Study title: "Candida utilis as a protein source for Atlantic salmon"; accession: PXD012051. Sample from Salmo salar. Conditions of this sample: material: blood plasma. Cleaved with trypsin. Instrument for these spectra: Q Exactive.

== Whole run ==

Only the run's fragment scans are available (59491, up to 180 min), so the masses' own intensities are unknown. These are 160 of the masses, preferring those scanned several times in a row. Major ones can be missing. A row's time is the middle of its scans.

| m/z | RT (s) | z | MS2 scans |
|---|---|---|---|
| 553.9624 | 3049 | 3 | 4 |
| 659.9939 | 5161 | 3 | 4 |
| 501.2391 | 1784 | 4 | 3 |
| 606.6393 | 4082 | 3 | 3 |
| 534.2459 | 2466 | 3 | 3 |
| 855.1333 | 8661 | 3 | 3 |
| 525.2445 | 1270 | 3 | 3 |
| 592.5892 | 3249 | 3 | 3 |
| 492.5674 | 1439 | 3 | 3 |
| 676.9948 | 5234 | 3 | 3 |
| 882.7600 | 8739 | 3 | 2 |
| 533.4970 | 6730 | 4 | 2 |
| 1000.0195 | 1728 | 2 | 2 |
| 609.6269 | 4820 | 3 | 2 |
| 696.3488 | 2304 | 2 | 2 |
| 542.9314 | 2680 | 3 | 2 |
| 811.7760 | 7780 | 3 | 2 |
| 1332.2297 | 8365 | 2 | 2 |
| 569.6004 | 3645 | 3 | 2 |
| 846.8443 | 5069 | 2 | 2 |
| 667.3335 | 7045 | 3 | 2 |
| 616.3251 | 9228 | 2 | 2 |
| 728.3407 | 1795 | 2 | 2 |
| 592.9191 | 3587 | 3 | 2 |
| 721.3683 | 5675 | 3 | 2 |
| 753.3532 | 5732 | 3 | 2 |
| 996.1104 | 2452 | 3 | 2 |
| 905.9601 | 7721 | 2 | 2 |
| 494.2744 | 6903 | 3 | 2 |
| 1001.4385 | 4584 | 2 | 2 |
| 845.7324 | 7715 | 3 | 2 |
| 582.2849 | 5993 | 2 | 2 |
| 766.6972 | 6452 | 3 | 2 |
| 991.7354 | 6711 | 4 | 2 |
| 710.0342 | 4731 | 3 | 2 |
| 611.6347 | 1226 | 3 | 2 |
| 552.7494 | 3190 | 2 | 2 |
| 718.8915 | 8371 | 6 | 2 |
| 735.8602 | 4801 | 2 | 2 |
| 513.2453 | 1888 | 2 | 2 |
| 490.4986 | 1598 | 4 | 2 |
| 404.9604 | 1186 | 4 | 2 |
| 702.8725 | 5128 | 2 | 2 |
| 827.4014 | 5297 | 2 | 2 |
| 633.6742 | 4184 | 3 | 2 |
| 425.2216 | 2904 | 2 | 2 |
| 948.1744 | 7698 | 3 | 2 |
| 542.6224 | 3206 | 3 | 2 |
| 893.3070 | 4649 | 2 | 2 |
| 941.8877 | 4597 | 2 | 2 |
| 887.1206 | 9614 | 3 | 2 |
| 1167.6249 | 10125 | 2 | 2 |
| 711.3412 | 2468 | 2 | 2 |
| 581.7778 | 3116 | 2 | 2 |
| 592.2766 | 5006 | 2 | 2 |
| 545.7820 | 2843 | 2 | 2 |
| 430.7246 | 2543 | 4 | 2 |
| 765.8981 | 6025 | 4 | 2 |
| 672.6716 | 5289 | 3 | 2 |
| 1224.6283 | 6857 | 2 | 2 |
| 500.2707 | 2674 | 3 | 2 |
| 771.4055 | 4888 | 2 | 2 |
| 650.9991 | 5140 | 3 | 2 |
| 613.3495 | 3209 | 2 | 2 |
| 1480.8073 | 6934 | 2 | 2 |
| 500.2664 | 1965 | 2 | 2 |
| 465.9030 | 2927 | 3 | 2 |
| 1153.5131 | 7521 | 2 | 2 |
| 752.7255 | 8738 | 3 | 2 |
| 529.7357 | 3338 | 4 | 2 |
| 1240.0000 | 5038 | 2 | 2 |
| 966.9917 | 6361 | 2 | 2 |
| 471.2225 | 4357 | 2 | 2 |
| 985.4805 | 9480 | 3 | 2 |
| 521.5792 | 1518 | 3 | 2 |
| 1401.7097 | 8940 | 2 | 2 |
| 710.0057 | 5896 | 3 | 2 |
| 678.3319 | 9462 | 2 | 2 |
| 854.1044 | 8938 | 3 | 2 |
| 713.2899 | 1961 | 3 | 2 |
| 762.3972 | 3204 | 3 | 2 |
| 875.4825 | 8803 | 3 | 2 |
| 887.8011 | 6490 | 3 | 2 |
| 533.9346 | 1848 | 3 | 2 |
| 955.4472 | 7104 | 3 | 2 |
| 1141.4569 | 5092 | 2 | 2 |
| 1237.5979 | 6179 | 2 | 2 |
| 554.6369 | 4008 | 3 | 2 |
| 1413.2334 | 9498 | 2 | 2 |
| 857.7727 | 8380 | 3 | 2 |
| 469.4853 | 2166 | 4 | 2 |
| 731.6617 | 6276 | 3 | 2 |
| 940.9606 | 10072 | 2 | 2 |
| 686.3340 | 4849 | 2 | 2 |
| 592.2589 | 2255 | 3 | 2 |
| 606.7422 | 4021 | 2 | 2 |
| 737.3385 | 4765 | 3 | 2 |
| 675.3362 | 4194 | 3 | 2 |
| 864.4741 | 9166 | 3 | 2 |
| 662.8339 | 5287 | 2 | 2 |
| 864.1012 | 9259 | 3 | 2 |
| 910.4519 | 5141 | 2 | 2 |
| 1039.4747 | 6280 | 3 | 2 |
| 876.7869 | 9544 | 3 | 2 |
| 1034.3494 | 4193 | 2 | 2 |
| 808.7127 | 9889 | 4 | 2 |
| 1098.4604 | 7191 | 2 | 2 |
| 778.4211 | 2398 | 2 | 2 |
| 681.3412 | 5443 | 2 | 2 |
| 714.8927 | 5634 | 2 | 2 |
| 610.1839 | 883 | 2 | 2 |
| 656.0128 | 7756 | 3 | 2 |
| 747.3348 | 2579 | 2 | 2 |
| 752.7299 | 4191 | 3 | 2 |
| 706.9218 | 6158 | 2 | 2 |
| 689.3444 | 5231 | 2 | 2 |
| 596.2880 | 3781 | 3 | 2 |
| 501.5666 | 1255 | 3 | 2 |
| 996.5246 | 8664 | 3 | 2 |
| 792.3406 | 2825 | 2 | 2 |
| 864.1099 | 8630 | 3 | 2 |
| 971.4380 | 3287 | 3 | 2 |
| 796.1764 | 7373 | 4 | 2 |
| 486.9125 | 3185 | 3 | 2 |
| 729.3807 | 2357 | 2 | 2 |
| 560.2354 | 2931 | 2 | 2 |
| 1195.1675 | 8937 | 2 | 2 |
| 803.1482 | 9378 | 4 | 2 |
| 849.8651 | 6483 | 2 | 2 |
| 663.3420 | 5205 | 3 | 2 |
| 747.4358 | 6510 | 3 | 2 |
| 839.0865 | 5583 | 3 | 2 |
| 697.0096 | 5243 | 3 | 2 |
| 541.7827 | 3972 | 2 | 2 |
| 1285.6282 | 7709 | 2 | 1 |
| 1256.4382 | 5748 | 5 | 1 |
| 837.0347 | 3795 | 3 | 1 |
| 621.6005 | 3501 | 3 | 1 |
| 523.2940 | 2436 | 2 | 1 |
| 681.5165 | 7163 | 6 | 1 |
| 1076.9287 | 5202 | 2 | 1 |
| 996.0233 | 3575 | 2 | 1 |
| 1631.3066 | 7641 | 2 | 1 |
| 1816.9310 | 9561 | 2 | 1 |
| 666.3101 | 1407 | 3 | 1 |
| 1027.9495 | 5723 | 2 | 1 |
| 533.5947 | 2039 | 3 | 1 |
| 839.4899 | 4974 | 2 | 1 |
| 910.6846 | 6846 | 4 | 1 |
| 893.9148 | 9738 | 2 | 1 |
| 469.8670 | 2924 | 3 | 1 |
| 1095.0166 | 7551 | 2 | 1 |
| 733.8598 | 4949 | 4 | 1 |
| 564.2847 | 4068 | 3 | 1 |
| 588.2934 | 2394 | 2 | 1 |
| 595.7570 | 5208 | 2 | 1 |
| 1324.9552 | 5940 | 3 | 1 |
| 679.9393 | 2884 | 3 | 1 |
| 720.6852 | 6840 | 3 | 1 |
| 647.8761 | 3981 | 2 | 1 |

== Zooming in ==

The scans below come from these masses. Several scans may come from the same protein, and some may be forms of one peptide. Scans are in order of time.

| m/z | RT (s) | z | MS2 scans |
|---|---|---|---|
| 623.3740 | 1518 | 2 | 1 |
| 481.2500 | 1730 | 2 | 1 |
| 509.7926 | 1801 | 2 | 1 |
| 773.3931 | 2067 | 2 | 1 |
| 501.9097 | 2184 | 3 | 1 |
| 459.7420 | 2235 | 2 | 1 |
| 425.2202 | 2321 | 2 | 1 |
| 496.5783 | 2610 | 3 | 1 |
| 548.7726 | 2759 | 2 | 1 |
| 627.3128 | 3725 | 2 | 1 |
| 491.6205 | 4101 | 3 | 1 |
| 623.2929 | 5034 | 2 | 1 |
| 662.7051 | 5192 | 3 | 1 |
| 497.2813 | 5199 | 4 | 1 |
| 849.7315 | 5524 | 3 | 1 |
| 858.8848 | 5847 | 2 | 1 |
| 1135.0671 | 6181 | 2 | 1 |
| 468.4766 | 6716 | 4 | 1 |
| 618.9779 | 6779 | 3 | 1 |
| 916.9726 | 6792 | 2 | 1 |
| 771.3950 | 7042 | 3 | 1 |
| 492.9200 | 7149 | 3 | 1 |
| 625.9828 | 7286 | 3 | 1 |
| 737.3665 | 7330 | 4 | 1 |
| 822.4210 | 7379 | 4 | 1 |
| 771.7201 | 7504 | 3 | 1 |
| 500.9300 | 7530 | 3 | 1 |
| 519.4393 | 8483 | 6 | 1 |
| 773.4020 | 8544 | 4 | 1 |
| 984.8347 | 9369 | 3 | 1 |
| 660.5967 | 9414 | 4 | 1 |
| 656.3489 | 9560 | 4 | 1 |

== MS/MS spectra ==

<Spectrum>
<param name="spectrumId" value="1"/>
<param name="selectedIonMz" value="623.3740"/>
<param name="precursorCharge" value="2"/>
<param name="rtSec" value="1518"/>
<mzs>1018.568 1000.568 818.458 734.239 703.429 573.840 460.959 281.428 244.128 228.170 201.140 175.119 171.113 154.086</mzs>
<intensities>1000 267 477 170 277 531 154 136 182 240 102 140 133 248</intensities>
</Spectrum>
Peak assignments: 228.170 = b2, 244.128 = internal DK, 573.840 = y10(2+), 703.429 = y6, 818.458 = y7, 1000.568 = b9, 1018.568 = y9
Peptide call: VKSIDKDLTVK (confidence 99%)

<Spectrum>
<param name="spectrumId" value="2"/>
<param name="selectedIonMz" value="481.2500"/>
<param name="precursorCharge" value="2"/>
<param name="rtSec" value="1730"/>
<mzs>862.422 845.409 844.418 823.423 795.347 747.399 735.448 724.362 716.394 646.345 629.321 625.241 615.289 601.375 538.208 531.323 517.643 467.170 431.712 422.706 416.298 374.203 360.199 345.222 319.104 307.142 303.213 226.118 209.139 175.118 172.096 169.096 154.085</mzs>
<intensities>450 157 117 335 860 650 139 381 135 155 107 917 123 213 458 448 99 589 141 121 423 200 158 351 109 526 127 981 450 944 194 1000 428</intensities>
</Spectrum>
Peak assignments: 175.118 = y1, 303.213 = y2, 374.203 = y6(2+), 416.298 = y3, 422.706 = y7-H2O(2+), 431.712 = y7(2+), 531.323 = y4, 629.321 = y5-NH3, 646.345 = y5, 747.399 = y6, 844.418 = y7-H2O, 845.409 = y7-NH3, 862.422 = y7
Peptide call: VDTDDLKR (confidence 99%)

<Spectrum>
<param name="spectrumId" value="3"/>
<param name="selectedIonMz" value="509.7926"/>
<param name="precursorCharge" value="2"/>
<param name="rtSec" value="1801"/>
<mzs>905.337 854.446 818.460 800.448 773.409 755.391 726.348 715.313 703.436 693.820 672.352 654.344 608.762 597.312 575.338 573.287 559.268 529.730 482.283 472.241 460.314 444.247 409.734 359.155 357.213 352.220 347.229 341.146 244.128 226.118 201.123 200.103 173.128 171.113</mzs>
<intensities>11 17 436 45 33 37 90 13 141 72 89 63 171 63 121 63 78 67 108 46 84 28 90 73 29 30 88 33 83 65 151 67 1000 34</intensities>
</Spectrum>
Compared with scan 1, the neutral mass is about 227.16 Da lighter. Recurring here: scan 1's y6 and y7. Moved by the same mass: scan 1's b9 to 773.409 (b7 here).
Peak assignments: 173.128 = a2, 201.123 = b2, 244.128 = internal DK, 347.229 = y3, 352.220 = y6(2+), 357.213 = internal IDK, 359.155 = internal DKD, 409.734 = y7(2+), 444.247 = b4, 460.314 = y4, 472.241 = internal IDKD, 559.268 = b5, 575.338 = y5, 654.344 = b6-H2O, 672.352 = b6, 703.436 = y6, 755.391 = b7-H2O, 773.409 = b7, 800.448 = y7-H2O, 818.460 = y7, 854.446 = b8-H2O
Peptide call: SIDKDLTVK (confidence 99%)

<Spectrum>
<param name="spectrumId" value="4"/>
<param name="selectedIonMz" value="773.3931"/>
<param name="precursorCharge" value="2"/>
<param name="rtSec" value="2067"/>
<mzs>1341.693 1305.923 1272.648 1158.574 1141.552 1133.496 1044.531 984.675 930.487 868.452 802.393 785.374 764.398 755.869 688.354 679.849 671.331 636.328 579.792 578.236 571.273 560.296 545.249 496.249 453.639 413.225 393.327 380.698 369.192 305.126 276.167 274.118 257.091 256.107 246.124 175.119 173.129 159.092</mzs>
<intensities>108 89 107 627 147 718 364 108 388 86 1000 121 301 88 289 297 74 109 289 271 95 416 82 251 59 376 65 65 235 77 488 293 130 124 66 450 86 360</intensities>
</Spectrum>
Peak assignments: 159.092 = Imm-W, 175.119 = y1, 246.124 = a2, 256.107 = b2-H2O, 274.118 = b2, 276.167 = y2, 369.192 = b3-H2O, 413.225 = y3, 560.296 = y4, 571.273 = y9-NH3(2+), 579.792 = y9(2+), 636.328 = y10(2+), 671.331 = y5-NH3, 679.849 = y11(2+), 688.354 = y5, 785.374 = y6-NH3, 802.393 = y6, 930.487 = y7, 1044.531 = y8, 1141.552 = y9-NH3, 1158.574 = y9
Peptide call: WSINNKNQFHTR as its M+1 isotope (confidence 99%)

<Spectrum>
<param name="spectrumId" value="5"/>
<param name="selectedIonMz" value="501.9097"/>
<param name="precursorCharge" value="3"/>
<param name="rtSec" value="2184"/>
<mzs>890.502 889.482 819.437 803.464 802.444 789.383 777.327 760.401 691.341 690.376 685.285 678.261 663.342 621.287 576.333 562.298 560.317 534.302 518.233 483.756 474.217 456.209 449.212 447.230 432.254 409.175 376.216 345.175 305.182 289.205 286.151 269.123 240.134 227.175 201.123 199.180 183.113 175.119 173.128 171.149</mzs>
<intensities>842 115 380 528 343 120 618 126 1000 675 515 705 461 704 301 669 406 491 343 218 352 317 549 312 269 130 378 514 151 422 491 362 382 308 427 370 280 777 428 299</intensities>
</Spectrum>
Peak assignments: 269.123 = b2-NH3, 286.151 = b2, 345.175 = y3-CH4SO, 409.175 = y3, 449.212 = b3, 474.217 = y4-CH4SO, 483.756 = b7(2+), 534.302 = a4, 562.298 = b4, 621.287 = y5-CH4SO, 663.342 = a5, 685.285 = y5, 691.341 = b5, 819.437 = b6
Peptide call: ERYIEKFEM[+15.9949]DK (confidence 99%)

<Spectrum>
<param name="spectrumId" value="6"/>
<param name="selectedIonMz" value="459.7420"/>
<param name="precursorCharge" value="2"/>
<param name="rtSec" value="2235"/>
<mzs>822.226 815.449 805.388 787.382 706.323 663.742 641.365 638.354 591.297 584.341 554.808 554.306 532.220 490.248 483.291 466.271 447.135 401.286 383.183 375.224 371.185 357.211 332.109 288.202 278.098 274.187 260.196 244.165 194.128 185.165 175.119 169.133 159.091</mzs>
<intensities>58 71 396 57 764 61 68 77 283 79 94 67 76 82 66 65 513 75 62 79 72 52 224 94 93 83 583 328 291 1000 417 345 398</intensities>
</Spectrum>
Peak assignments: 185.165 = a2, 260.196 = y2, 332.109 = internal DTD, 357.211 = y3-H2O, 375.224 = y3, 447.135 = internal DTDD, 490.248 = y4, 591.297 = y5, 706.323 = y6, 787.382 = y7-H2O, 805.388 = y7
Peptide call: IVDTDDLK (confidence 99%)

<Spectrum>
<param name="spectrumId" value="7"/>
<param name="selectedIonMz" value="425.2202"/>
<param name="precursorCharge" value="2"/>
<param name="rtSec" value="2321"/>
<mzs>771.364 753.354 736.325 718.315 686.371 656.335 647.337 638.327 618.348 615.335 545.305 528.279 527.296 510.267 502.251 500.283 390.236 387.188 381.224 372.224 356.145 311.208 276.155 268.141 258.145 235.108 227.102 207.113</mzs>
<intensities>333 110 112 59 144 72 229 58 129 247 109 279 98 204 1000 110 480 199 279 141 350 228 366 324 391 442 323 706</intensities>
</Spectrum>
Peak assignments: 207.113 = a2, 227.102 = internal PE, 235.108 = b2, 258.145 = y2-H2O, 276.155 = y2, 356.145 = internal PEE, 387.188 = y3-H2O, 502.251 = y4, 615.335 = y5, 686.371 = y6
Peptide call: YALPEEK (confidence 98%)

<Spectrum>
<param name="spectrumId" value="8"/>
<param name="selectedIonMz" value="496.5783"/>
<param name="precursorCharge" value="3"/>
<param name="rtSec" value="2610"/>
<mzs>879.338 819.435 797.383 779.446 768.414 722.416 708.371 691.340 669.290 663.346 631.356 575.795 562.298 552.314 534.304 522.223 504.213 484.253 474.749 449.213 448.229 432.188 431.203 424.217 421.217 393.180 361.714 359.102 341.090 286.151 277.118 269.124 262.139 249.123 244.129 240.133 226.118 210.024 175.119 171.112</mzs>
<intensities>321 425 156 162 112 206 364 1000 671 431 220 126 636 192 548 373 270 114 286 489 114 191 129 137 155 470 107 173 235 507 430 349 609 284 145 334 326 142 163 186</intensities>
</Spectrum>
Relative to scan 5, this peptide measures about 15.99 Da lighter. Shared peaks include scan 5's b2, b3, b4, b5 and b6. Moved by the same mass: scan 5's y3 to 393.180, y5 to 669.290.
Peak assignments: 244.129 = y2-H2O, 249.123 = internal FE-CO, 262.139 = y2, 269.124 = b2-NH3, 277.118 = internal FE, 286.151 = b2, 393.180 = y3, 421.217 = a3, 431.203 = b3-H2O, 432.188 = b3-NH3, 449.213 = b3, 474.749 = b7-H2O(2+), 504.213 = y4-H2O, 522.223 = y4, 534.304 = a4, 562.298 = b4, 663.346 = a5, 669.290 = y5, 691.340 = b5, 797.383 = y6, 819.435 = b6
Peptide call: ERYIEKFEMDK (confidence 99%)

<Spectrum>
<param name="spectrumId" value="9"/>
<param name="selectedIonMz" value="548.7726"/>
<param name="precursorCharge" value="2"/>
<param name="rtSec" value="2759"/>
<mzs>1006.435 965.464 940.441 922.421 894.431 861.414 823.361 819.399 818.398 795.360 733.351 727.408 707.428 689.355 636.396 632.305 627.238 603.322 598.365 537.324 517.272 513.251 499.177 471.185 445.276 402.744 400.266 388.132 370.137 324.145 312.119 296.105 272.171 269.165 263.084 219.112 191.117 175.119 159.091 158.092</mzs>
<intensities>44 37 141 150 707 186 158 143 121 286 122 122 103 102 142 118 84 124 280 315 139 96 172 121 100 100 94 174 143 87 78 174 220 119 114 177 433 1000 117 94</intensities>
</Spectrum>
Peak assignments: 158.092 = y1-NH3, 175.119 = y1, 191.117 = a2, 219.112 = b2, 370.137 = b3, 471.185 = a4, 499.177 = b4, 513.251 = y9(2+), 598.365 = y6, 627.238 = b6, 727.408 = y7, 795.360 = a8, 823.361 = b8, 861.414 = y8-NH3, 894.431 = a9, 922.421 = b9
Peptide call: AFEEAGPVVR, carrying a sodium ion in place of a proton (+21.982 Da) at an undetermined site (confidence 90%)

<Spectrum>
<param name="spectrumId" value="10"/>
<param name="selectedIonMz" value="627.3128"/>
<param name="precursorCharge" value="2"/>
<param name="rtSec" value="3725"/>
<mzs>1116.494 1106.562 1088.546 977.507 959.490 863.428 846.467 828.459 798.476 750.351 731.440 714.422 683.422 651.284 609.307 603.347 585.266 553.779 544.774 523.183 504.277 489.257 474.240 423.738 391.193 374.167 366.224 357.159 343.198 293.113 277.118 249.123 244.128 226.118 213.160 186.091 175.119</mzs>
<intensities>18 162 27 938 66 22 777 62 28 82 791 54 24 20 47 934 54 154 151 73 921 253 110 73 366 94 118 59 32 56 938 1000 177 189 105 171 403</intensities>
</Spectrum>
Peak assignments: 175.119 = y1, 213.160 = internal VL, 244.128 = internal DK, 249.123 = a2, 277.118 = b2, 343.198 = internal DKV, 366.224 = y6(2+), 374.167 = y3-NH3, 391.193 = y3, 423.738 = y7(2+), 474.240 = internal MDKV, 489.257 = y8(2+), 504.277 = y4, 523.183 = b4, 544.774 = y9-H2O(2+), 553.779 = y9(2+), 603.347 = y5, 651.284 = b5, 731.440 = y6, 750.351 = b6, 828.459 = y7-H2O, 846.467 = y7, 863.428 = b7, 959.490 = y8-H2O, 977.507 = y8, 1088.546 = y9-H2O
Peptide call: FEMDKVLSER (confidence 99%)

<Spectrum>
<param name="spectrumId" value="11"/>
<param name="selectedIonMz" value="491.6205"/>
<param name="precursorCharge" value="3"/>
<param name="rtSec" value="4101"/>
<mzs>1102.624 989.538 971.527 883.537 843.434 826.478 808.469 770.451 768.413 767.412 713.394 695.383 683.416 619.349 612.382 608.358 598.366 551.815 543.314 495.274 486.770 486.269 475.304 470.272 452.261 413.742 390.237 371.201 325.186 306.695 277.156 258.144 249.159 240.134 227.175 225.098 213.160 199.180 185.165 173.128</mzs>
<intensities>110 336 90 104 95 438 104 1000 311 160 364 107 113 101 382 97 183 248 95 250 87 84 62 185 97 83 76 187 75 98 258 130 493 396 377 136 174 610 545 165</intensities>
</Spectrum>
Peak assignments: 199.180 = internal LI-CO, 225.098 = internal SH, 227.175 = internal LI, 240.134 = b3-H2O, 249.159 = internal LY-CO, 258.144 = b3, 277.156 = internal LY, 371.201 = y3, 390.237 = internal ILY, 413.742 = y7(2+), 452.261 = y4-H2O, 470.272 = y4, 486.269 = y8-H2O(2+), 486.770 = y8-H2O(2+) 13C, 495.274 = y8(2+), 543.314 = b10-NH3(2+), 551.815 = y9(2+), 598.366 = y5, 608.358 = y10(2+), 695.383 = y6-H2O, 713.394 = y6, 808.469 = y7-H2O, 826.478 = y7, 971.527 = y8-H2O, 989.538 = y8, 1102.624 = y9
Peptide call: GSLILYLDKVSHK (confidence 99%)

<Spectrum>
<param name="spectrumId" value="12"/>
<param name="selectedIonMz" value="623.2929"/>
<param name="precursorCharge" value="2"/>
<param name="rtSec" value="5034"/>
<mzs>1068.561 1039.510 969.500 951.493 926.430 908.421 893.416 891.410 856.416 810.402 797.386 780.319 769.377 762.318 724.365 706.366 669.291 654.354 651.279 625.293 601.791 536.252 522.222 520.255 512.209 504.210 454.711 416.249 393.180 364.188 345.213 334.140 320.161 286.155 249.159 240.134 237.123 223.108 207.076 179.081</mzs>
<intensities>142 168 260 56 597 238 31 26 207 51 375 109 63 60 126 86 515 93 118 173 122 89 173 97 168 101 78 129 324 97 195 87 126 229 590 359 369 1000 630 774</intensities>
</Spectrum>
Compared with scan 8, this peptide measures about 242.14 Da lighter. Shared peaks include scan 8's y3, y4, y5 and y6. Shifted by that mass: that scan's b3 to 207.076 (b1 here), b4 to 320.161 (b2 here).
Peak assignments: 179.081 = a1, 207.076 = b1, 320.161 = b2, 393.180 = y3, 454.711 = y7-H2O(2+), 504.210 = y4-H2O, 520.255 = y8(2+), 522.222 = y4, 536.252 = internal KFEM, 651.279 = y5-H2O, 669.291 = y5, 724.365 = b5, 797.386 = y6, 908.421 = y7-H2O, 926.430 = y7, 1039.510 = y8
Peptide call: [+43.0058]-YIEKFEMDK (confidence 90%)

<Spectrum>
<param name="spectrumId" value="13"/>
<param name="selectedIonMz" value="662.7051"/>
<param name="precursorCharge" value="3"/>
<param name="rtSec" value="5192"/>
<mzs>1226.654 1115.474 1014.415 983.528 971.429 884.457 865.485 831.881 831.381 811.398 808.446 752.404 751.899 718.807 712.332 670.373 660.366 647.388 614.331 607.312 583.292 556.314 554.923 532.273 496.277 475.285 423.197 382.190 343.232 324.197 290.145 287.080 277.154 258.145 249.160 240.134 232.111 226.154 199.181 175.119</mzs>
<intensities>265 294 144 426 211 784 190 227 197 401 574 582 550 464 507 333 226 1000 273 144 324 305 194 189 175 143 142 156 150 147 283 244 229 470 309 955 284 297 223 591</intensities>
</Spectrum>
Relative to scan 11, this peptide measures about 513.25 Da heavier. Recurring here: that scan's b3. Moved by the same mass, divided by the ion's charge: that scan's y3 to 884.457 (y7 here), y4 to 983.528 (y8 here), y6 to 1226.654 (y10 here), y7(2+) to 670.373 (y11(2+) here), y8(2+) to 751.899 (y12(2+) here).
Peak assignments: 175.119 = y1, 240.134 = b3-H2O, 249.160 = internal LY-CO, 258.145 = b3, 277.154 = internal LY, 290.145 = y2, 532.273 = y4, 556.314 = y9(2+), 660.366 = y5, 670.373 = y11(2+), 751.899 = y12(2+), 752.404 = y12(2+) 13C, 808.446 = y13(2+), 884.457 = y7, 983.528 = y8, 1226.654 = y10
Peptide call: GSLILYLDKVSHKLEDR (confidence 99%)

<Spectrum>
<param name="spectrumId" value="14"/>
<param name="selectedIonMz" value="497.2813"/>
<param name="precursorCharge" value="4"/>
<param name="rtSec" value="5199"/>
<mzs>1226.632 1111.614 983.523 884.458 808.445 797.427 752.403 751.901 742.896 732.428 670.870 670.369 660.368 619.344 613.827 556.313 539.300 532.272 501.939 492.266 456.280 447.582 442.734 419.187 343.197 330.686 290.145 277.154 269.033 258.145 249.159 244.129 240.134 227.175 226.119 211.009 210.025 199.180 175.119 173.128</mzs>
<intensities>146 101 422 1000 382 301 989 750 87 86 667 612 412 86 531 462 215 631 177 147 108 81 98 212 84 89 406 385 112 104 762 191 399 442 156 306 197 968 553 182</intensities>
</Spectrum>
Same neutral mass as scan 13, at another charge and at about the same time. Recurring here: that scan's y4, y5, y7, y8, y9(2+), y11(2+), y12(2+) and y13(2+).
Peak assignments: 175.119 = y1, 199.180 = internal LI-CO, 227.175 = internal LI, 240.134 = b3-H2O, 244.129 = internal DK, 249.159 = internal LY-CO, 258.145 = b3, 277.154 = internal LY, 290.145 = y2, 330.686 = y5(2+), 343.197 = internal DKV, 419.187 = y3, 442.734 = y7(2+), 456.280 = internal LDKV, 492.266 = y8(2+), 532.272 = y4, 539.300 = y13(3+), 556.313 = y9(2+), 613.827 = y10(2+), 660.368 = y5, 670.369 = y11(2+), 670.870 = y11(2+) 13C, 742.896 = y12-H2O(2+), 751.901 = y12(2+), 752.403 = y12(2+) 13C, 797.427 = y6, 808.445 = y13(2+), 884.458 = y7, 983.523 = y8, 1111.614 = y9
Peptide call: GSLILYLDKVSHKLEDR (confidence 99%)

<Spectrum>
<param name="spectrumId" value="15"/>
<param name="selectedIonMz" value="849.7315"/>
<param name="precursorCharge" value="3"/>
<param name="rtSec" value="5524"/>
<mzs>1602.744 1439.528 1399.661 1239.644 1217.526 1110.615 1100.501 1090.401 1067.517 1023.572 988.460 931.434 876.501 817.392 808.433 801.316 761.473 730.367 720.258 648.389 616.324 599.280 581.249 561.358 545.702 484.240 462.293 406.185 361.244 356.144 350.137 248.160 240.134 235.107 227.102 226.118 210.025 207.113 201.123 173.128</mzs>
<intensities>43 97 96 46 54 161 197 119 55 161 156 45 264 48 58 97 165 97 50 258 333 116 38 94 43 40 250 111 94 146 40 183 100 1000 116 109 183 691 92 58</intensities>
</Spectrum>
Peak assignments: 173.128 = internal LS-CO, 201.123 = internal LS, 207.113 = a2, 227.102 = internal PE, 235.107 = b2, 248.160 = y2, 350.137 = internal SFD, 356.144 = internal PEE, 361.244 = y3, 462.293 = y4, 484.240 = internal PEEK, 561.358 = y5, 648.389 = y6, 761.473 = y7, 876.501 = y8, 1023.572 = y9, 1100.501 = y19(2+), 1110.615 = y10, 1239.644 = y11, 1399.661 = y12
Peptide call: YALPEEKDSDC[+57.0215]ESFDLSVTLTK (confidence 99%)

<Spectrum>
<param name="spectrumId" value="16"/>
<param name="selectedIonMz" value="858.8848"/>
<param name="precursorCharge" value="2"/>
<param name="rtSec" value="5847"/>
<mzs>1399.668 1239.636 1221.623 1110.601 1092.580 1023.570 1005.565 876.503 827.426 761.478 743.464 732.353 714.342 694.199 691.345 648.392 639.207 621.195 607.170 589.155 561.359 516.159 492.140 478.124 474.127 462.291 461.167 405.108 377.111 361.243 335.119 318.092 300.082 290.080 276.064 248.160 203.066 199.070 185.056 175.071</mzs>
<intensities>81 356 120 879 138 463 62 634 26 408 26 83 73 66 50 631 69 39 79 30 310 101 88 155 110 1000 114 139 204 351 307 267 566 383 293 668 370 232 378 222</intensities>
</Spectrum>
Relative to scan 15, this peptide measures about 830.42 Da lighter. Recurring here: that scan's y5, y6, y7, y8, y9, y10, y11 and y12.
Peak assignments: 175.071 = a2, 185.056 = b2-H2O, 203.066 = b2, 248.160 = y2, 276.064 = internal DC[+57.0215], 290.080 = internal C[+57.0215]E, 300.082 = b3-H2O, 318.092 = b3, 361.243 = y3, 377.111 = internal C[+57.0215]ES, 405.108 = internal DC[+57.0215]E, 462.291 = y4, 478.124 = b4, 492.140 = internal SDC[+57.0215]E, 561.359 = y5, 589.155 = b5-H2O, 607.170 = b5, 648.392 = y6, 694.199 = b6, 743.464 = y7-H2O, 761.478 = y7, 876.503 = y8, 1005.565 = y9-H2O, 1023.570 = y9, 1110.601 = y10, 1221.623 = y11-H2O, 1239.636 = y11, 1399.668 = y12
Peptide call: DSDC[+57.0215]ESFDLSVTLTK (confidence 99%)

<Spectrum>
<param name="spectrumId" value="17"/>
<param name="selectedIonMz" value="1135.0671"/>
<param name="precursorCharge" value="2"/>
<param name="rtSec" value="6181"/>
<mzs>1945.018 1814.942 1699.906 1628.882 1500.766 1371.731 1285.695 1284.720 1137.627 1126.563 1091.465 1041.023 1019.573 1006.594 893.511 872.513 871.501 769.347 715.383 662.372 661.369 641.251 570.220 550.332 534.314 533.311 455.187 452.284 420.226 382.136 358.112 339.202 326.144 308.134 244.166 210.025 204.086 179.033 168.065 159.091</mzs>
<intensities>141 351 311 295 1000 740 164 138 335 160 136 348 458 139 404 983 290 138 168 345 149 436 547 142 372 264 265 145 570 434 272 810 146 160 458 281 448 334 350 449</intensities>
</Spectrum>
Peak assignments: 308.134 = b3-H2O, 326.144 = b3, 382.136 = internal HED, 455.187 = b4, 533.311 = y4-NH3, 550.332 = y4, 570.220 = b5, 641.251 = b6, 661.369 = y5-H2O, 769.347 = b7, 893.511 = y7, 1006.594 = y8, 1041.023 = y17(2+), 1126.563 = precursor-NH3(2+), 1137.627 = y9, 1284.720 = y10, 1371.731 = y11, 1500.766 = y12, 1628.882 = y13, 1699.906 = y14, 1814.942 = y15
Peptide call: TSHEDAKESFMLTIEVLYR (confidence 99%)

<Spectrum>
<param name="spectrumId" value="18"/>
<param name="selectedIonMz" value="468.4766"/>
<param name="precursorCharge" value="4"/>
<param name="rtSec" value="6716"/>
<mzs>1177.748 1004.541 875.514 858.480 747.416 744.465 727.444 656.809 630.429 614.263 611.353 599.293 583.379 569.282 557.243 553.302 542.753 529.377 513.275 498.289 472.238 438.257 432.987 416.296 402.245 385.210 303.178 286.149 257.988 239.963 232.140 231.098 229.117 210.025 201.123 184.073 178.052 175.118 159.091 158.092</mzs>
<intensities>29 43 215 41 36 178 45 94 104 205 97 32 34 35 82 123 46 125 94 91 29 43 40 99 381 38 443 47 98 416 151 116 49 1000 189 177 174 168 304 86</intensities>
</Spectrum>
Peak assignments: 158.092 = y1-NH3, 175.118 = y1, 201.123 = a2, 229.117 = b2, 232.140 = y2, 286.149 = y3-NH3, 303.178 = y3, 402.245 = y4, 472.238 = b4, 513.275 = y5-H2O, 557.243 = b9(2+), 569.282 = y10(2+), 614.263 = b10(2+)
Peptide call: DLKDFDLDINLEVAGR, carrying a calcium ion in place of two protons (+37.947 Da) at an undetermined site (confidence 90%)

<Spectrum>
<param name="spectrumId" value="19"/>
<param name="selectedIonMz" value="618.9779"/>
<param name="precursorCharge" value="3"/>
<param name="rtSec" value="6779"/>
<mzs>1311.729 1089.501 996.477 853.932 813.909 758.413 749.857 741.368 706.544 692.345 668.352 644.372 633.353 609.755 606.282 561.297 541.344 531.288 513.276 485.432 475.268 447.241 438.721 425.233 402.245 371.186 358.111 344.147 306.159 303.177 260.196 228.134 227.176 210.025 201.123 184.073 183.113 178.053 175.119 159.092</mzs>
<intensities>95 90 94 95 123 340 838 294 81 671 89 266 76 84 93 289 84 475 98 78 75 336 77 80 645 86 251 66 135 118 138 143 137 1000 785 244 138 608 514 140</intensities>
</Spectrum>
Compared with scan 18, the neutral mass is about 15.97 Da lighter. Recurring here: that scan's y1, y3 and y4. Shifted by that mass, divided by the ion's charge: that scan's b10(2+) to 606.282, y10(2+) to 561.297.
Peak assignments: 175.119 = y1, 201.123 = a2, 228.134 = internal IN, 303.177 = y3, 402.245 = y4, 513.276 = y5-H2O, 531.288 = y5, 561.297 = y10(2+), 606.282 = b10(2+), 644.372 = y6, 692.345 = y12(2+), 749.857 = y13(2+), 758.413 = y7, 813.909 = y14(2+)
Peptide call: DLKDFDLDINLEVAGR with a sodium ion in place of a proton (+21.982 Da) (unlocalised) (confidence 90%)

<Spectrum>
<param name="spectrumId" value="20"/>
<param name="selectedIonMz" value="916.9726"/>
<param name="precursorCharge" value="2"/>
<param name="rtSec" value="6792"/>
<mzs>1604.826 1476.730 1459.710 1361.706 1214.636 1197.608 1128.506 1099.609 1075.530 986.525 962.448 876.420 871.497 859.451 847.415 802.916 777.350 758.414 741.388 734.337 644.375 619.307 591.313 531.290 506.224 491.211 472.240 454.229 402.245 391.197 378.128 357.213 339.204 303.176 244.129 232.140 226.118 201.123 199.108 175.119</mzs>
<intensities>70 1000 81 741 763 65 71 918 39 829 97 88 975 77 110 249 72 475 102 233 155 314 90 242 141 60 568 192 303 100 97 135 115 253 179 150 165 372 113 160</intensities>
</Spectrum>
Against scan 19, this peptide measures about 21.98 Da lighter. Recurring here: that scan's y1, y3, y4, y5, y6 and y7. Moved by the same mass, divided by the ion's charge: that scan's y14(2+) to 802.916.
Peak assignments: 175.119 = y1, 201.123 = a2, 232.140 = y2, 244.129 = internal KD, 303.176 = y3, 339.204 = b3-H2O, 357.213 = b3, 378.128 = internal DFD, 391.197 = internal KDF, 402.245 = y4, 454.229 = b4-H2O, 472.240 = b4, 491.211 = internal DFDL, 506.224 = internal KDFD, 531.290 = y5, 591.313 = a5, 619.307 = b5, 644.375 = y6, 734.337 = b6, 741.388 = y7-NH3, 758.414 = y7, 802.916 = y14(2+), 847.415 = b7, 859.451 = y15(2+), 871.497 = y8, 962.448 = b8, 986.525 = y9, 1075.530 = b9, 1099.609 = y10, 1197.608 = y11-NH3, 1214.636 = y11, 1361.706 = y12, 1459.710 = y13-NH3, 1476.730 = y13, 1604.826 = y14
Peptide call: DLKDFDLDINLEVAGR (confidence 99%)

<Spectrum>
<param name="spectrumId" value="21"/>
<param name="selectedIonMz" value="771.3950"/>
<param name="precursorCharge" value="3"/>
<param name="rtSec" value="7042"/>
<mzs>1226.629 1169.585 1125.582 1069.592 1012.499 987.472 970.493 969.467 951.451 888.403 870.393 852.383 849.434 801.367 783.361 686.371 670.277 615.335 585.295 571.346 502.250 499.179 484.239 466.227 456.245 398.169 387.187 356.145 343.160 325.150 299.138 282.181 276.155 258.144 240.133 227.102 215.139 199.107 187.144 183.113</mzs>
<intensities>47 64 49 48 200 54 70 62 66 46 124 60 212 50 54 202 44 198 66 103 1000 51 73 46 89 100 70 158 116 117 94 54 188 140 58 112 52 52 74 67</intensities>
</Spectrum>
Relative to scan 7, this peptide measures about 1462.74 Da heavier. The peaks in common include that scan's y2, y4, y5 and y6.
Peak assignments: 187.144 = internal TL-CO, 199.107 = internal PE-CO, 215.139 = internal TL, 227.102 = internal PE, 258.144 = y2-H2O, 276.155 = y2, 282.181 = internal ALP, 356.145 = internal PEE, 387.187 = y3-H2O, 398.169 = internal YYA, 484.239 = y4-H2O, 499.179 = b6-NH3, 502.250 = y4, 615.335 = y5, 670.277 = b8-H2O, 686.371 = y6, 783.361 = b9-H2O, 801.367 = b9, 849.434 = y7, 870.393 = b10-H2O, 888.403 = b10, 969.467 = b11-H2O, 987.472 = b11, 1012.499 = y8, 1125.582 = y9, 1169.585 = b13-H2O, 1226.629 = y10
Peptide call: ASGNGEATLSVVTLYYALPEEK (confidence 99%)

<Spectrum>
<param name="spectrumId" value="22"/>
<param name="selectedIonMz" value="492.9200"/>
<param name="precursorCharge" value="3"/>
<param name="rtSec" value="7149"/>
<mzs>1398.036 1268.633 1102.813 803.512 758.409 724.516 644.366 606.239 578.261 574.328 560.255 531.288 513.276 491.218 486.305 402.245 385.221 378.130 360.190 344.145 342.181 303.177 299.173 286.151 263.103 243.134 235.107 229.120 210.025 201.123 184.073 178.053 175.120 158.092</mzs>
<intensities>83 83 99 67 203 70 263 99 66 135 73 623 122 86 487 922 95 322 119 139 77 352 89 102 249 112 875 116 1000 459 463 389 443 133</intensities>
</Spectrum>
Relative to scan 20, the neutral mass is about 356.19 Da lighter. Recurring here: that scan's y1, y3, y4, y5, y6 and y7. Shifted by that mass: that scan's b7 to 491.218 (b4 here).
Peak assignments: 158.092 = y1-NH3, 175.120 = y1, 201.123 = internal DL-CO, 229.120 = internal DL, 235.107 = a2, 243.134 = internal LE, 263.103 = b2, 286.151 = y3-NH3, 303.177 = y3, 344.145 = internal DLD, 378.130 = b3, 385.221 = y4-NH3, 402.245 = y4, 491.218 = b4, 513.276 = y5-H2O, 531.288 = y5, 606.239 = b5, 644.366 = y6, 758.409 = y7
Peptide call: DFDLDINLEVAGR (confidence 90%)

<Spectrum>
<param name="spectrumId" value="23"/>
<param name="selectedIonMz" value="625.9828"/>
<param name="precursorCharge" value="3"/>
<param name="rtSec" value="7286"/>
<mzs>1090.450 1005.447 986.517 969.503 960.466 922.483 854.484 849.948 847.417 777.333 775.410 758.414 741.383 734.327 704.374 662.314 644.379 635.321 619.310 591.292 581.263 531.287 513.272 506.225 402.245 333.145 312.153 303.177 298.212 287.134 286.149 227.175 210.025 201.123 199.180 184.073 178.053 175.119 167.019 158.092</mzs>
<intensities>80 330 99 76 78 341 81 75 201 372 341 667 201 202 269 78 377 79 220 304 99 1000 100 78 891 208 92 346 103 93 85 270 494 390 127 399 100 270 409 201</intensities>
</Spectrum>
Compared with scan 20, the neutral mass is about 43.00 Da heavier. The peaks in common include scan 20's y1, y3, y4, y5, y7 and y9. Shifted by that mass: that scan's b5 to 662.314, b6 to 777.333, b8 to 1005.447.
Peak assignments: 158.092 = y1-NH3, 175.119 = y1, 286.149 = y3-NH3, 303.177 = y3, 402.245 = y4, 506.225 = internal KDFD, 513.272 = y5-H2O, 531.287 = y5, 662.314 = b5, 741.383 = y7-NH3, 758.414 = y7, 777.333 = b6, 969.503 = y9-NH3, 986.517 = y9, 1005.447 = b8
Peptide call: [+43.0058]-DLKDFDLDINLEVAGR (confidence 70%); alternatively something else (confidence 30%)

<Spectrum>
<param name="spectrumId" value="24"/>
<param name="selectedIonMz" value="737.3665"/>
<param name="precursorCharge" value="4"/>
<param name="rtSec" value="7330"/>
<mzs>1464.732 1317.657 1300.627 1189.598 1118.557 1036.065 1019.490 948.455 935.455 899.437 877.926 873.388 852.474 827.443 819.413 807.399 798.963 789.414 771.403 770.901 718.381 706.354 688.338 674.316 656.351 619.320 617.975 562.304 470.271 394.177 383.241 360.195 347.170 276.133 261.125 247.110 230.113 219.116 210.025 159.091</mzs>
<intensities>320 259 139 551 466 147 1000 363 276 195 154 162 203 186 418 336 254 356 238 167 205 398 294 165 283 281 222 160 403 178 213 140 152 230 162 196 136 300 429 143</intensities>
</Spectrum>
Peak assignments: 159.091 = Imm-W, 219.116 = internal M[+15.9949]V-CO, 230.113 = internal TQ, 247.110 = internal M[+15.9949]V, 261.125 = internal IM[+15.9949], 276.133 = internal FQ, 347.170 = internal FQA, 360.195 = internal IM[+15.9949]V, 383.241 = y3, 394.177 = internal M[+15.9949]VF, 470.271 = y4, 562.304 = b6, 619.320 = b7, 656.351 = y5, 688.338 = b8-H2O, 706.354 = b8, 807.399 = b9, 819.413 = y6, 935.455 = b10, 948.455 = y7, 1019.490 = y8, 1118.557 = y9, 1189.598 = y10, 1300.627 = y11-NH3, 1317.657 = y11, 1464.732 = y12
Peptide call: KVGGGYGSTQSTIM[+15.9949]VFQAVAEYWSHVK (confidence 99%)

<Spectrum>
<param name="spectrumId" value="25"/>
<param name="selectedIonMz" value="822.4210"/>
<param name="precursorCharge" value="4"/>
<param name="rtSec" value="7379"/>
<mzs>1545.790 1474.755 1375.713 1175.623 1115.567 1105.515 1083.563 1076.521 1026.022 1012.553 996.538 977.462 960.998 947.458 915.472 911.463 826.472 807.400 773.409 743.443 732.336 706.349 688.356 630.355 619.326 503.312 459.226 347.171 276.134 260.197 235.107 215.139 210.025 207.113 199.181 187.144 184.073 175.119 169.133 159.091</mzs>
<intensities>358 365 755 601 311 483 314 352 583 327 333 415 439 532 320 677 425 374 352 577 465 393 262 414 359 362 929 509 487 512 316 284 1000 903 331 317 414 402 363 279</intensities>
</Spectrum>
Against scan 24, this peptide measures about 340.22 Da heavier. The peaks in common include scan 24's b7, b8 and b9.
Peak assignments: 159.091 = Imm-W, 187.144 = internal TI-CO, 215.139 = internal TI, 260.197 = y2, 276.134 = internal FQ, 347.171 = internal FQA, 459.226 = b10-H2O(2+), 503.312 = y4, 619.326 = b7, 688.356 = y11(2+), 706.349 = b8, 773.409 = y13(2+), 807.400 = b9, 826.472 = y7, 1012.553 = y8, 1026.022 = y17(2+), 1105.515 = b12-H2O, 1175.623 = y9, 1375.713 = y11, 1474.755 = y12, 1545.790 = y13
Peptide call: KVGGGYGSTQSTIMVFQAVAEYWSHVKDLK (confidence 90%)

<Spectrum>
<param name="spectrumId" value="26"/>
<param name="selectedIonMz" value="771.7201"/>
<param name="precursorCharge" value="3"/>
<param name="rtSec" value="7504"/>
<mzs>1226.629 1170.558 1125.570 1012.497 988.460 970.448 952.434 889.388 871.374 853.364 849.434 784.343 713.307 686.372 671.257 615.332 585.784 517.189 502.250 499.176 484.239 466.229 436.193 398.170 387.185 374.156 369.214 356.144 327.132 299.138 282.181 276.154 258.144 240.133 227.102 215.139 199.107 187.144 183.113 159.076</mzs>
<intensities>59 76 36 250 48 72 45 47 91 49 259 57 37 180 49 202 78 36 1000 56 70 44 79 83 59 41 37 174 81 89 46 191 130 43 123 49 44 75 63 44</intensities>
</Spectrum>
Against scan 21, this peptide measures about 0.98 Da heavier. Shared peaks include scan 21's y2, y4, y5, y6, y7, y8, y9 and y10. Moved by the same mass: scan 21's b10 to 889.388, b11 to 988.460.
Peak assignments: 159.076 = b2, 187.144 = internal TL-CO, 199.107 = internal PE-CO, 215.139 = internal TL, 227.102 = internal PE, 258.144 = y2-H2O, 276.154 = y2, 282.181 = internal ALP, 299.138 = internal YY-CO, 327.132 = internal YY, 356.144 = internal PEE, 387.185 = y3-H2O, 398.170 = internal YYA, 484.239 = y4-H2O, 499.176 = b6-H2O, 502.250 = y4, 517.189 = b6, 615.332 = y5, 671.257 = b8-H2O, 686.372 = y6, 784.343 = b9-H2O, 849.434 = y7, 871.374 = b10-H2O, 889.388 = b10, 970.448 = b11-H2O, 988.460 = b11, 1012.497 = y8, 1125.570 = y9, 1170.558 = b13-H2O, 1226.629 = y10
Peptide call: ASGN[+0.9840]GEATLSVVTLYYALPEEK (confidence 90%)

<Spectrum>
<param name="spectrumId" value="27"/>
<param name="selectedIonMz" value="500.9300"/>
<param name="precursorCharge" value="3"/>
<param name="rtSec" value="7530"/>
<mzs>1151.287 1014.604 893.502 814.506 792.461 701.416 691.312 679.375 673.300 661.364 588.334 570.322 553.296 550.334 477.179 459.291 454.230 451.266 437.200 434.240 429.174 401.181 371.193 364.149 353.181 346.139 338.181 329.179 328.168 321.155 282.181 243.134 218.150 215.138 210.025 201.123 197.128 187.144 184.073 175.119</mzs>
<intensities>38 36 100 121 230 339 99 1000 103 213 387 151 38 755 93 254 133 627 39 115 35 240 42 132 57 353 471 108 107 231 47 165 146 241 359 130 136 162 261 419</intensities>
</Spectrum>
Peak assignments: 175.119 = y1, 187.144 = internal LT-CO, 197.128 = internal LT-H2O, 215.138 = internal LT, 243.134 = internal IE, 321.155 = y2-NH3, 338.181 = y2, 346.139 = b3-H2O, 364.149 = b3, 434.240 = y3-NH3, 451.266 = y3, 477.179 = b4-H2O, 550.334 = y4, 661.364 = y5-H2O, 679.375 = y5, 691.312 = b6-H2O, 792.461 = y6, 893.502 = y7
Peptide call: ESFMLTIEVLYR (confidence 99%)

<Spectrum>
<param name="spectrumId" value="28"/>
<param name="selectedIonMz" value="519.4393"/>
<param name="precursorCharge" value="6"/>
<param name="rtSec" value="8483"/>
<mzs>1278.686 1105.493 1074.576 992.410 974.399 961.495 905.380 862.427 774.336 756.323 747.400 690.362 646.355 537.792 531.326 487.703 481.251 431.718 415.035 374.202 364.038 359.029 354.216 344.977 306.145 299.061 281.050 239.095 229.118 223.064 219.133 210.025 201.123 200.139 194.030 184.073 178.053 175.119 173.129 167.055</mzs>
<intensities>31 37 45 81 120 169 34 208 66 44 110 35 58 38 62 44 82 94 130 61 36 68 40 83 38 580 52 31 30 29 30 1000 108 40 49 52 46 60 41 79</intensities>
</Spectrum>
Peak assignments: 175.119 = y1, 184.073 = b2-H2O, 200.139 = y3-NH3(2+), 306.145 = internal TGF, 374.202 = y6(2+), 431.718 = y7(2+), 481.251 = y8(2+), 487.703 = b9-H2O(2+), 531.326 = y4, 537.792 = y9(2+), 646.355 = y5, 690.362 = y12(2+), 747.400 = y6, 756.323 = b7-H2O, 774.336 = b7, 862.427 = y7, 905.380 = b8, 961.495 = y8, 974.399 = b9-H2O, 992.410 = b9, 1074.576 = y9, 1105.493 = b10
Peptide call: NSERDATMSILDIGLLTGFIVDTDDLKR as its M+3 isotope (confidence 90%)

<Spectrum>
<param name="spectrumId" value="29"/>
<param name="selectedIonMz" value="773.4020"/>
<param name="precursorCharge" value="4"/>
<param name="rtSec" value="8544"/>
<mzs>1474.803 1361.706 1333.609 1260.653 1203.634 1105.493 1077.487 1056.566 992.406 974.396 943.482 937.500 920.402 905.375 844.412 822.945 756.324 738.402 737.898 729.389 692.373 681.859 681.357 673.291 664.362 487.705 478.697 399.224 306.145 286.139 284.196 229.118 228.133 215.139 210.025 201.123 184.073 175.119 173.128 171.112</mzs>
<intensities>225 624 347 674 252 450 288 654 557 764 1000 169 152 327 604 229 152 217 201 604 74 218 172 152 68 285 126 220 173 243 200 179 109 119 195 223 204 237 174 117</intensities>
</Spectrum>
Peak assignments: 171.112 = internal IG, 173.128 = internal SI-CO, 175.119 = y1, 184.073 = b2-H2O, 201.123 = internal SI, 215.139 = internal LT, 229.118 = internal LD, 284.196 = internal IGL, 286.139 = internal DIG, 306.145 = internal TGF, 399.224 = internal LDIG, 487.705 = b9-H2O(2+), 673.291 = b6, 681.357 = y12(2+), 681.859 = y12(2+) 13C, 729.389 = y6, 737.898 = y13(2+), 738.402 = y13(2+) 13C, 756.324 = b7-H2O, 822.945 = y15(2+), 844.412 = y7, 905.375 = b8, 943.482 = y8, 974.396 = b9-H2O, 992.406 = b9, 1056.566 = y9, 1105.493 = b10, 1203.634 = y10, 1260.653 = y11, 1333.609 = b12, 1361.706 = y12, 1474.803 = y13
Peptide call: NSERDATMSILDIGLLTGFIVDTD[-18.0106]DLKR (confidence 40%); alternatively NSERDATMSILDIGLLTGFIVDTDD[-18.0106]LKR (confidence 40%); alternatively NSERDATMSILDIGLLTGFIVDT[-18.0106]DDLKR (confidence 10%)

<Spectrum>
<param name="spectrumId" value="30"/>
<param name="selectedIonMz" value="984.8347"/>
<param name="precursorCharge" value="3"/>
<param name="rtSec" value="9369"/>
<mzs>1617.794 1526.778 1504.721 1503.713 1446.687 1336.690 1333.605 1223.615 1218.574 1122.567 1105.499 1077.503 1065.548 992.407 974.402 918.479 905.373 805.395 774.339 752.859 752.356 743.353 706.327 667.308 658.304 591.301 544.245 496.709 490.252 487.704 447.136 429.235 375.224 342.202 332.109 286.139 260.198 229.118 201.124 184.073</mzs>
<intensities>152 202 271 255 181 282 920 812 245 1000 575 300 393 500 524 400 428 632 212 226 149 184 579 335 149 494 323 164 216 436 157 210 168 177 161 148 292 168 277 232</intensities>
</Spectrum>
Against scan 6, the neutral mass is about 2034.01 Da heavier. The peaks in common include that scan's y2, y3, y4, y5, y6 and y7.
Peak assignments: 184.073 = b2-H2O, 201.124 = internal SI, 229.118 = internal LD, 260.198 = y2, 286.139 = internal DIG, 332.109 = internal DTD, 342.202 = internal ILD, 375.224 = y3, 429.235 = internal SILD, 447.136 = internal DTDD, 487.704 = b9-H2O(2+), 490.252 = y4, 496.709 = b9(2+), 544.245 = b10-H2O(2+), 591.301 = y5, 658.304 = b12-H2O(2+), 667.308 = b12(2+), 706.327 = y6, 743.353 = b14-H2O(2+), 752.356 = b14(2+), 752.859 = b14(2+) 13C, 774.339 = b7, 805.395 = y7, 905.373 = b8, 918.479 = y8, 974.402 = b9-H2O, 992.407 = b9, 1065.548 = y9, 1077.503 = a10, 1105.499 = b10, 1122.567 = y10, 1218.574 = b11, 1223.615 = y11, 1333.605 = b12, 1336.690 = y12, 1446.687 = b13, 1503.713 = b14, 1504.721 = b14 13C
Peptide call: NSERDATMSILDIGLLTGFIVDTDDLK (confidence 99%)

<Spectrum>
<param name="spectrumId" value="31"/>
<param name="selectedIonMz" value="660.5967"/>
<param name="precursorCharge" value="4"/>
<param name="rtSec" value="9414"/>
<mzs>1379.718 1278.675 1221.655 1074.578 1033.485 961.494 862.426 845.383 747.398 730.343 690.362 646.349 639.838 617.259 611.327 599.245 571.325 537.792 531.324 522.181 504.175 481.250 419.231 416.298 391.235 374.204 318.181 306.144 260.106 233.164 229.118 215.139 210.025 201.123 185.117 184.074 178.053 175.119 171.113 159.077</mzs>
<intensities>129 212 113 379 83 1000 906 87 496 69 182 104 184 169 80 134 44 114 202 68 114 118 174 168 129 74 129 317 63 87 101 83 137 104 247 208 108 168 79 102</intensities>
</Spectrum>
Peak assignments: 159.077 = a2, 171.113 = internal IG, 175.119 = y1, 201.123 = internal SI, 215.139 = internal LT, 229.118 = internal LD, 306.144 = internal TGF, 318.181 = internal GFI, 374.204 = y6(2+), 416.298 = y3, 419.231 = internal LTGF, 481.250 = y8(2+), 504.175 = b5-H2O, 522.181 = b5, 531.324 = y4, 537.792 = y9(2+), 611.327 = y10(2+), 617.259 = b6-H2O, 639.838 = y11(2+), 646.349 = y5, 690.362 = y12(2+), 730.343 = b7-H2O, 747.398 = y6, 862.426 = y7, 961.494 = y8, 1033.485 = b10, 1074.578 = y9, 1221.655 = y10, 1278.675 = y11, 1379.718 = y12
Peptide call: DATM[+15.9949]SILDIGLLTGFIVDTDDLKR as its M+1 isotope (confidence 99%)

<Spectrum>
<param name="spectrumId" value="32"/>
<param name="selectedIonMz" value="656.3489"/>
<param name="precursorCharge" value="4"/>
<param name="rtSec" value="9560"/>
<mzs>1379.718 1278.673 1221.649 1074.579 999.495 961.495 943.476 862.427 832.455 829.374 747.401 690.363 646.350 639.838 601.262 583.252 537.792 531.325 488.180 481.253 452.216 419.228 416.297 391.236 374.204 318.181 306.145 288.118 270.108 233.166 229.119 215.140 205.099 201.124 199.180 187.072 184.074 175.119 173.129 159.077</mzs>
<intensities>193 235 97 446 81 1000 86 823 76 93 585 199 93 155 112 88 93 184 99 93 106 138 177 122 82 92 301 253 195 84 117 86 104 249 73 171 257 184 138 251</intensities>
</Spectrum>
Against scan 2, the neutral mass is about 1660.88 Da heavier. Recurring here: that scan's y1, y3, y4, y5, y6, y6(2+) and y7.
Peak assignments: 159.077 = a2, 173.129 = internal SI-CO, 175.119 = y1, 187.072 = b2, 201.124 = internal SI, 205.099 = internal GF, 215.140 = internal LT, 229.119 = internal LD, 270.108 = b3-H2O, 288.118 = b3, 306.145 = internal TGF, 318.181 = internal GFI, 374.204 = y6(2+), 416.297 = y3, 419.228 = internal LTGF, 481.253 = y8(2+), 488.180 = b5-H2O, 531.325 = y4, 537.792 = y9(2+), 601.262 = b6-H2O, 639.838 = y11(2+), 646.350 = y5, 690.363 = y12(2+), 747.401 = y6, 829.374 = b8-H2O, 862.427 = y7, 943.476 = y8-H2O, 961.495 = y8, 1074.579 = y9, 1221.649 = y10, 1278.673 = y11, 1379.718 = y12
Peptide call: DATMSILDIGLLTGFIVDTDDLKR (confidence 99%)

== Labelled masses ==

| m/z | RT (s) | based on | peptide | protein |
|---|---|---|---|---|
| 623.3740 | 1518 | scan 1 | VKSIDKDLTVK | Complement C3 (A0A1S3QRL5) |
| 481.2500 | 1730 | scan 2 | VDTDDLKR | Complement C3 (A0A1S3QRL5) |
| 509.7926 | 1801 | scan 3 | SIDKDLTVK | Complement C3 (A0A1S3QRL5) |
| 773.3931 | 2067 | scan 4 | WSINNKNQFHTR as its M+1 isotope | Complement C3 (A0A1S3QRL5) |
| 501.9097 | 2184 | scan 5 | ERYIEKFEM[+15.9949]DK | Complement C3 (A0A1S3QRL5) |
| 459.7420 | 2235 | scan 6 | IVDTDDLK | Complement C3 (A0A1S3QRL5) |
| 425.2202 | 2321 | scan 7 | YALPEEK | Complement C3 (A0A1S3QRL5) |
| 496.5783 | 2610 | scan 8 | ERYIEKFEMDK | Complement C3 (A0A1S3QRL5) |
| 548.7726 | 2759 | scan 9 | AFEEAGPVVR and a sodium ion in place of a proton (+21.982 Da), position not fixed by the fragments | Complement C3 (A0A1S3QRL5) |
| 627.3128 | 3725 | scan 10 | FEMDKVLSER | Complement C3 (A0A1S3QRL5) |
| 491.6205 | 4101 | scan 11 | GSLILYLDKVSHK | Complement C3 (A0A1S3QRL5) |
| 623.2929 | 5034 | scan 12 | [+43.0058]-YIEKFEMDK | Complement C3 (A0A1S3QRL5) |
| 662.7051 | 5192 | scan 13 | GSLILYLDKVSHKLEDR | Complement C3 (A0A1S3QRL5) |
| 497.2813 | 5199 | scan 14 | GSLILYLDKVSHKLEDR | Complement C3 (A0A1S3QRL5) |
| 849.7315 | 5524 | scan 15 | YALPEEKDSDC[+57.0215]ESFDLSVTLTK | Complement C3 (A0A1S3QRL5) |
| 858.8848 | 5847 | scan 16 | DSDC[+57.0215]ESFDLSVTLTK | Complement C3 (A0A1S3QRL5) |
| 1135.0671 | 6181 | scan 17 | TSHEDAKESFMLTIEVLYR | Complement C3 (A0A1S3QRL5) |
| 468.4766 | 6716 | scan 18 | DLKDFDLDINLEVAGR plus a calcium ion in place of two protons (+37.947 Da), site not determined | Complement C3 (A0A1S3QRL5) |
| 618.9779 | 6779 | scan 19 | DLKDFDLDINLEVAGR plus a sodium ion in place of a proton (+21.982 Da), site not determined | Complement C3 (A0A1S3QRL5) |
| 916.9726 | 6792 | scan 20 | DLKDFDLDINLEVAGR | Complement C3 (A0A1S3QRL5) |
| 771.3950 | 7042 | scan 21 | ASGNGEATLSVVTLYYALPEEK | Complement C3 (A0A1S3QRL5) |
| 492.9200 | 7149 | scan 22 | DFDLDINLEVAGR | Complement C3 (A0A1S3QRL5) |
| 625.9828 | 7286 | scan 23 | [+43.0058]-DLKDFDLDINLEVAGR (uncertain) | Complement C3 (A0A1S3QRL5), if the peptide is right |
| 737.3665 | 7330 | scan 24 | KVGGGYGSTQSTIM[+15.9949]VFQAVAEYWSHVK | Complement C3 (A0A1S3QRL5) |
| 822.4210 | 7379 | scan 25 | KVGGGYGSTQSTIMVFQAVAEYWSHVKDLK | Complement C3 (A0A1S3QRL5) |
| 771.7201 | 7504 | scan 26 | ASGN[+0.9840]GEATLSVVTLYYALPEEK | Complement C3 (A0A1S3QRL5) |
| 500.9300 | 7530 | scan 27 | ESFMLTIEVLYR | Complement C3 (A0A1S3QRL5) |
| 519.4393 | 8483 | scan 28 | NSERDATMSILDIGLLTGFIVDTDDLKR as its M+3 isotope | Complement C3 (A0A1S3QRL5) |
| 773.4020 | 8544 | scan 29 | NSERDATMSILDIGLLTGFIVDTD[-18.0106]DLKR (site uncertain) | Complement C3 (A0A1S3QRL5) |
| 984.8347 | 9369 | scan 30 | NSERDATMSILDIGLLTGFIVDTDDLK | Complement C3 (A0A1S3QRL5) |
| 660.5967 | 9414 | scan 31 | DATM[+15.9949]SILDIGLLTGFIVDTDDLKR as its M+1 isotope | Complement C3 (A0A1S3QRL5) |
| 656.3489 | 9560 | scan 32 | DATMSILDIGLLTGFIVDTDDLKR | Complement C3 (A0A1S3QRL5) |

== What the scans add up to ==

- Scans 1, 2, 3, 4, 5, 6, 7, 8, 9, 10, 11, 12, 13, 14, 15, 16, 17, 18, 19, 20, 21, 22, 24, 25, 26, 27, 28, 29, 30, 31 and 32: 24 peptides of Complement C3 (LOC106595495, A0A1S3QRL5). These scans cover residues 1244-1253, 1260-1302, 1308-1319, 1323-1370, 1374-1420 and 1426-1458 of its 1664 residues. Scan 23 may belong here too.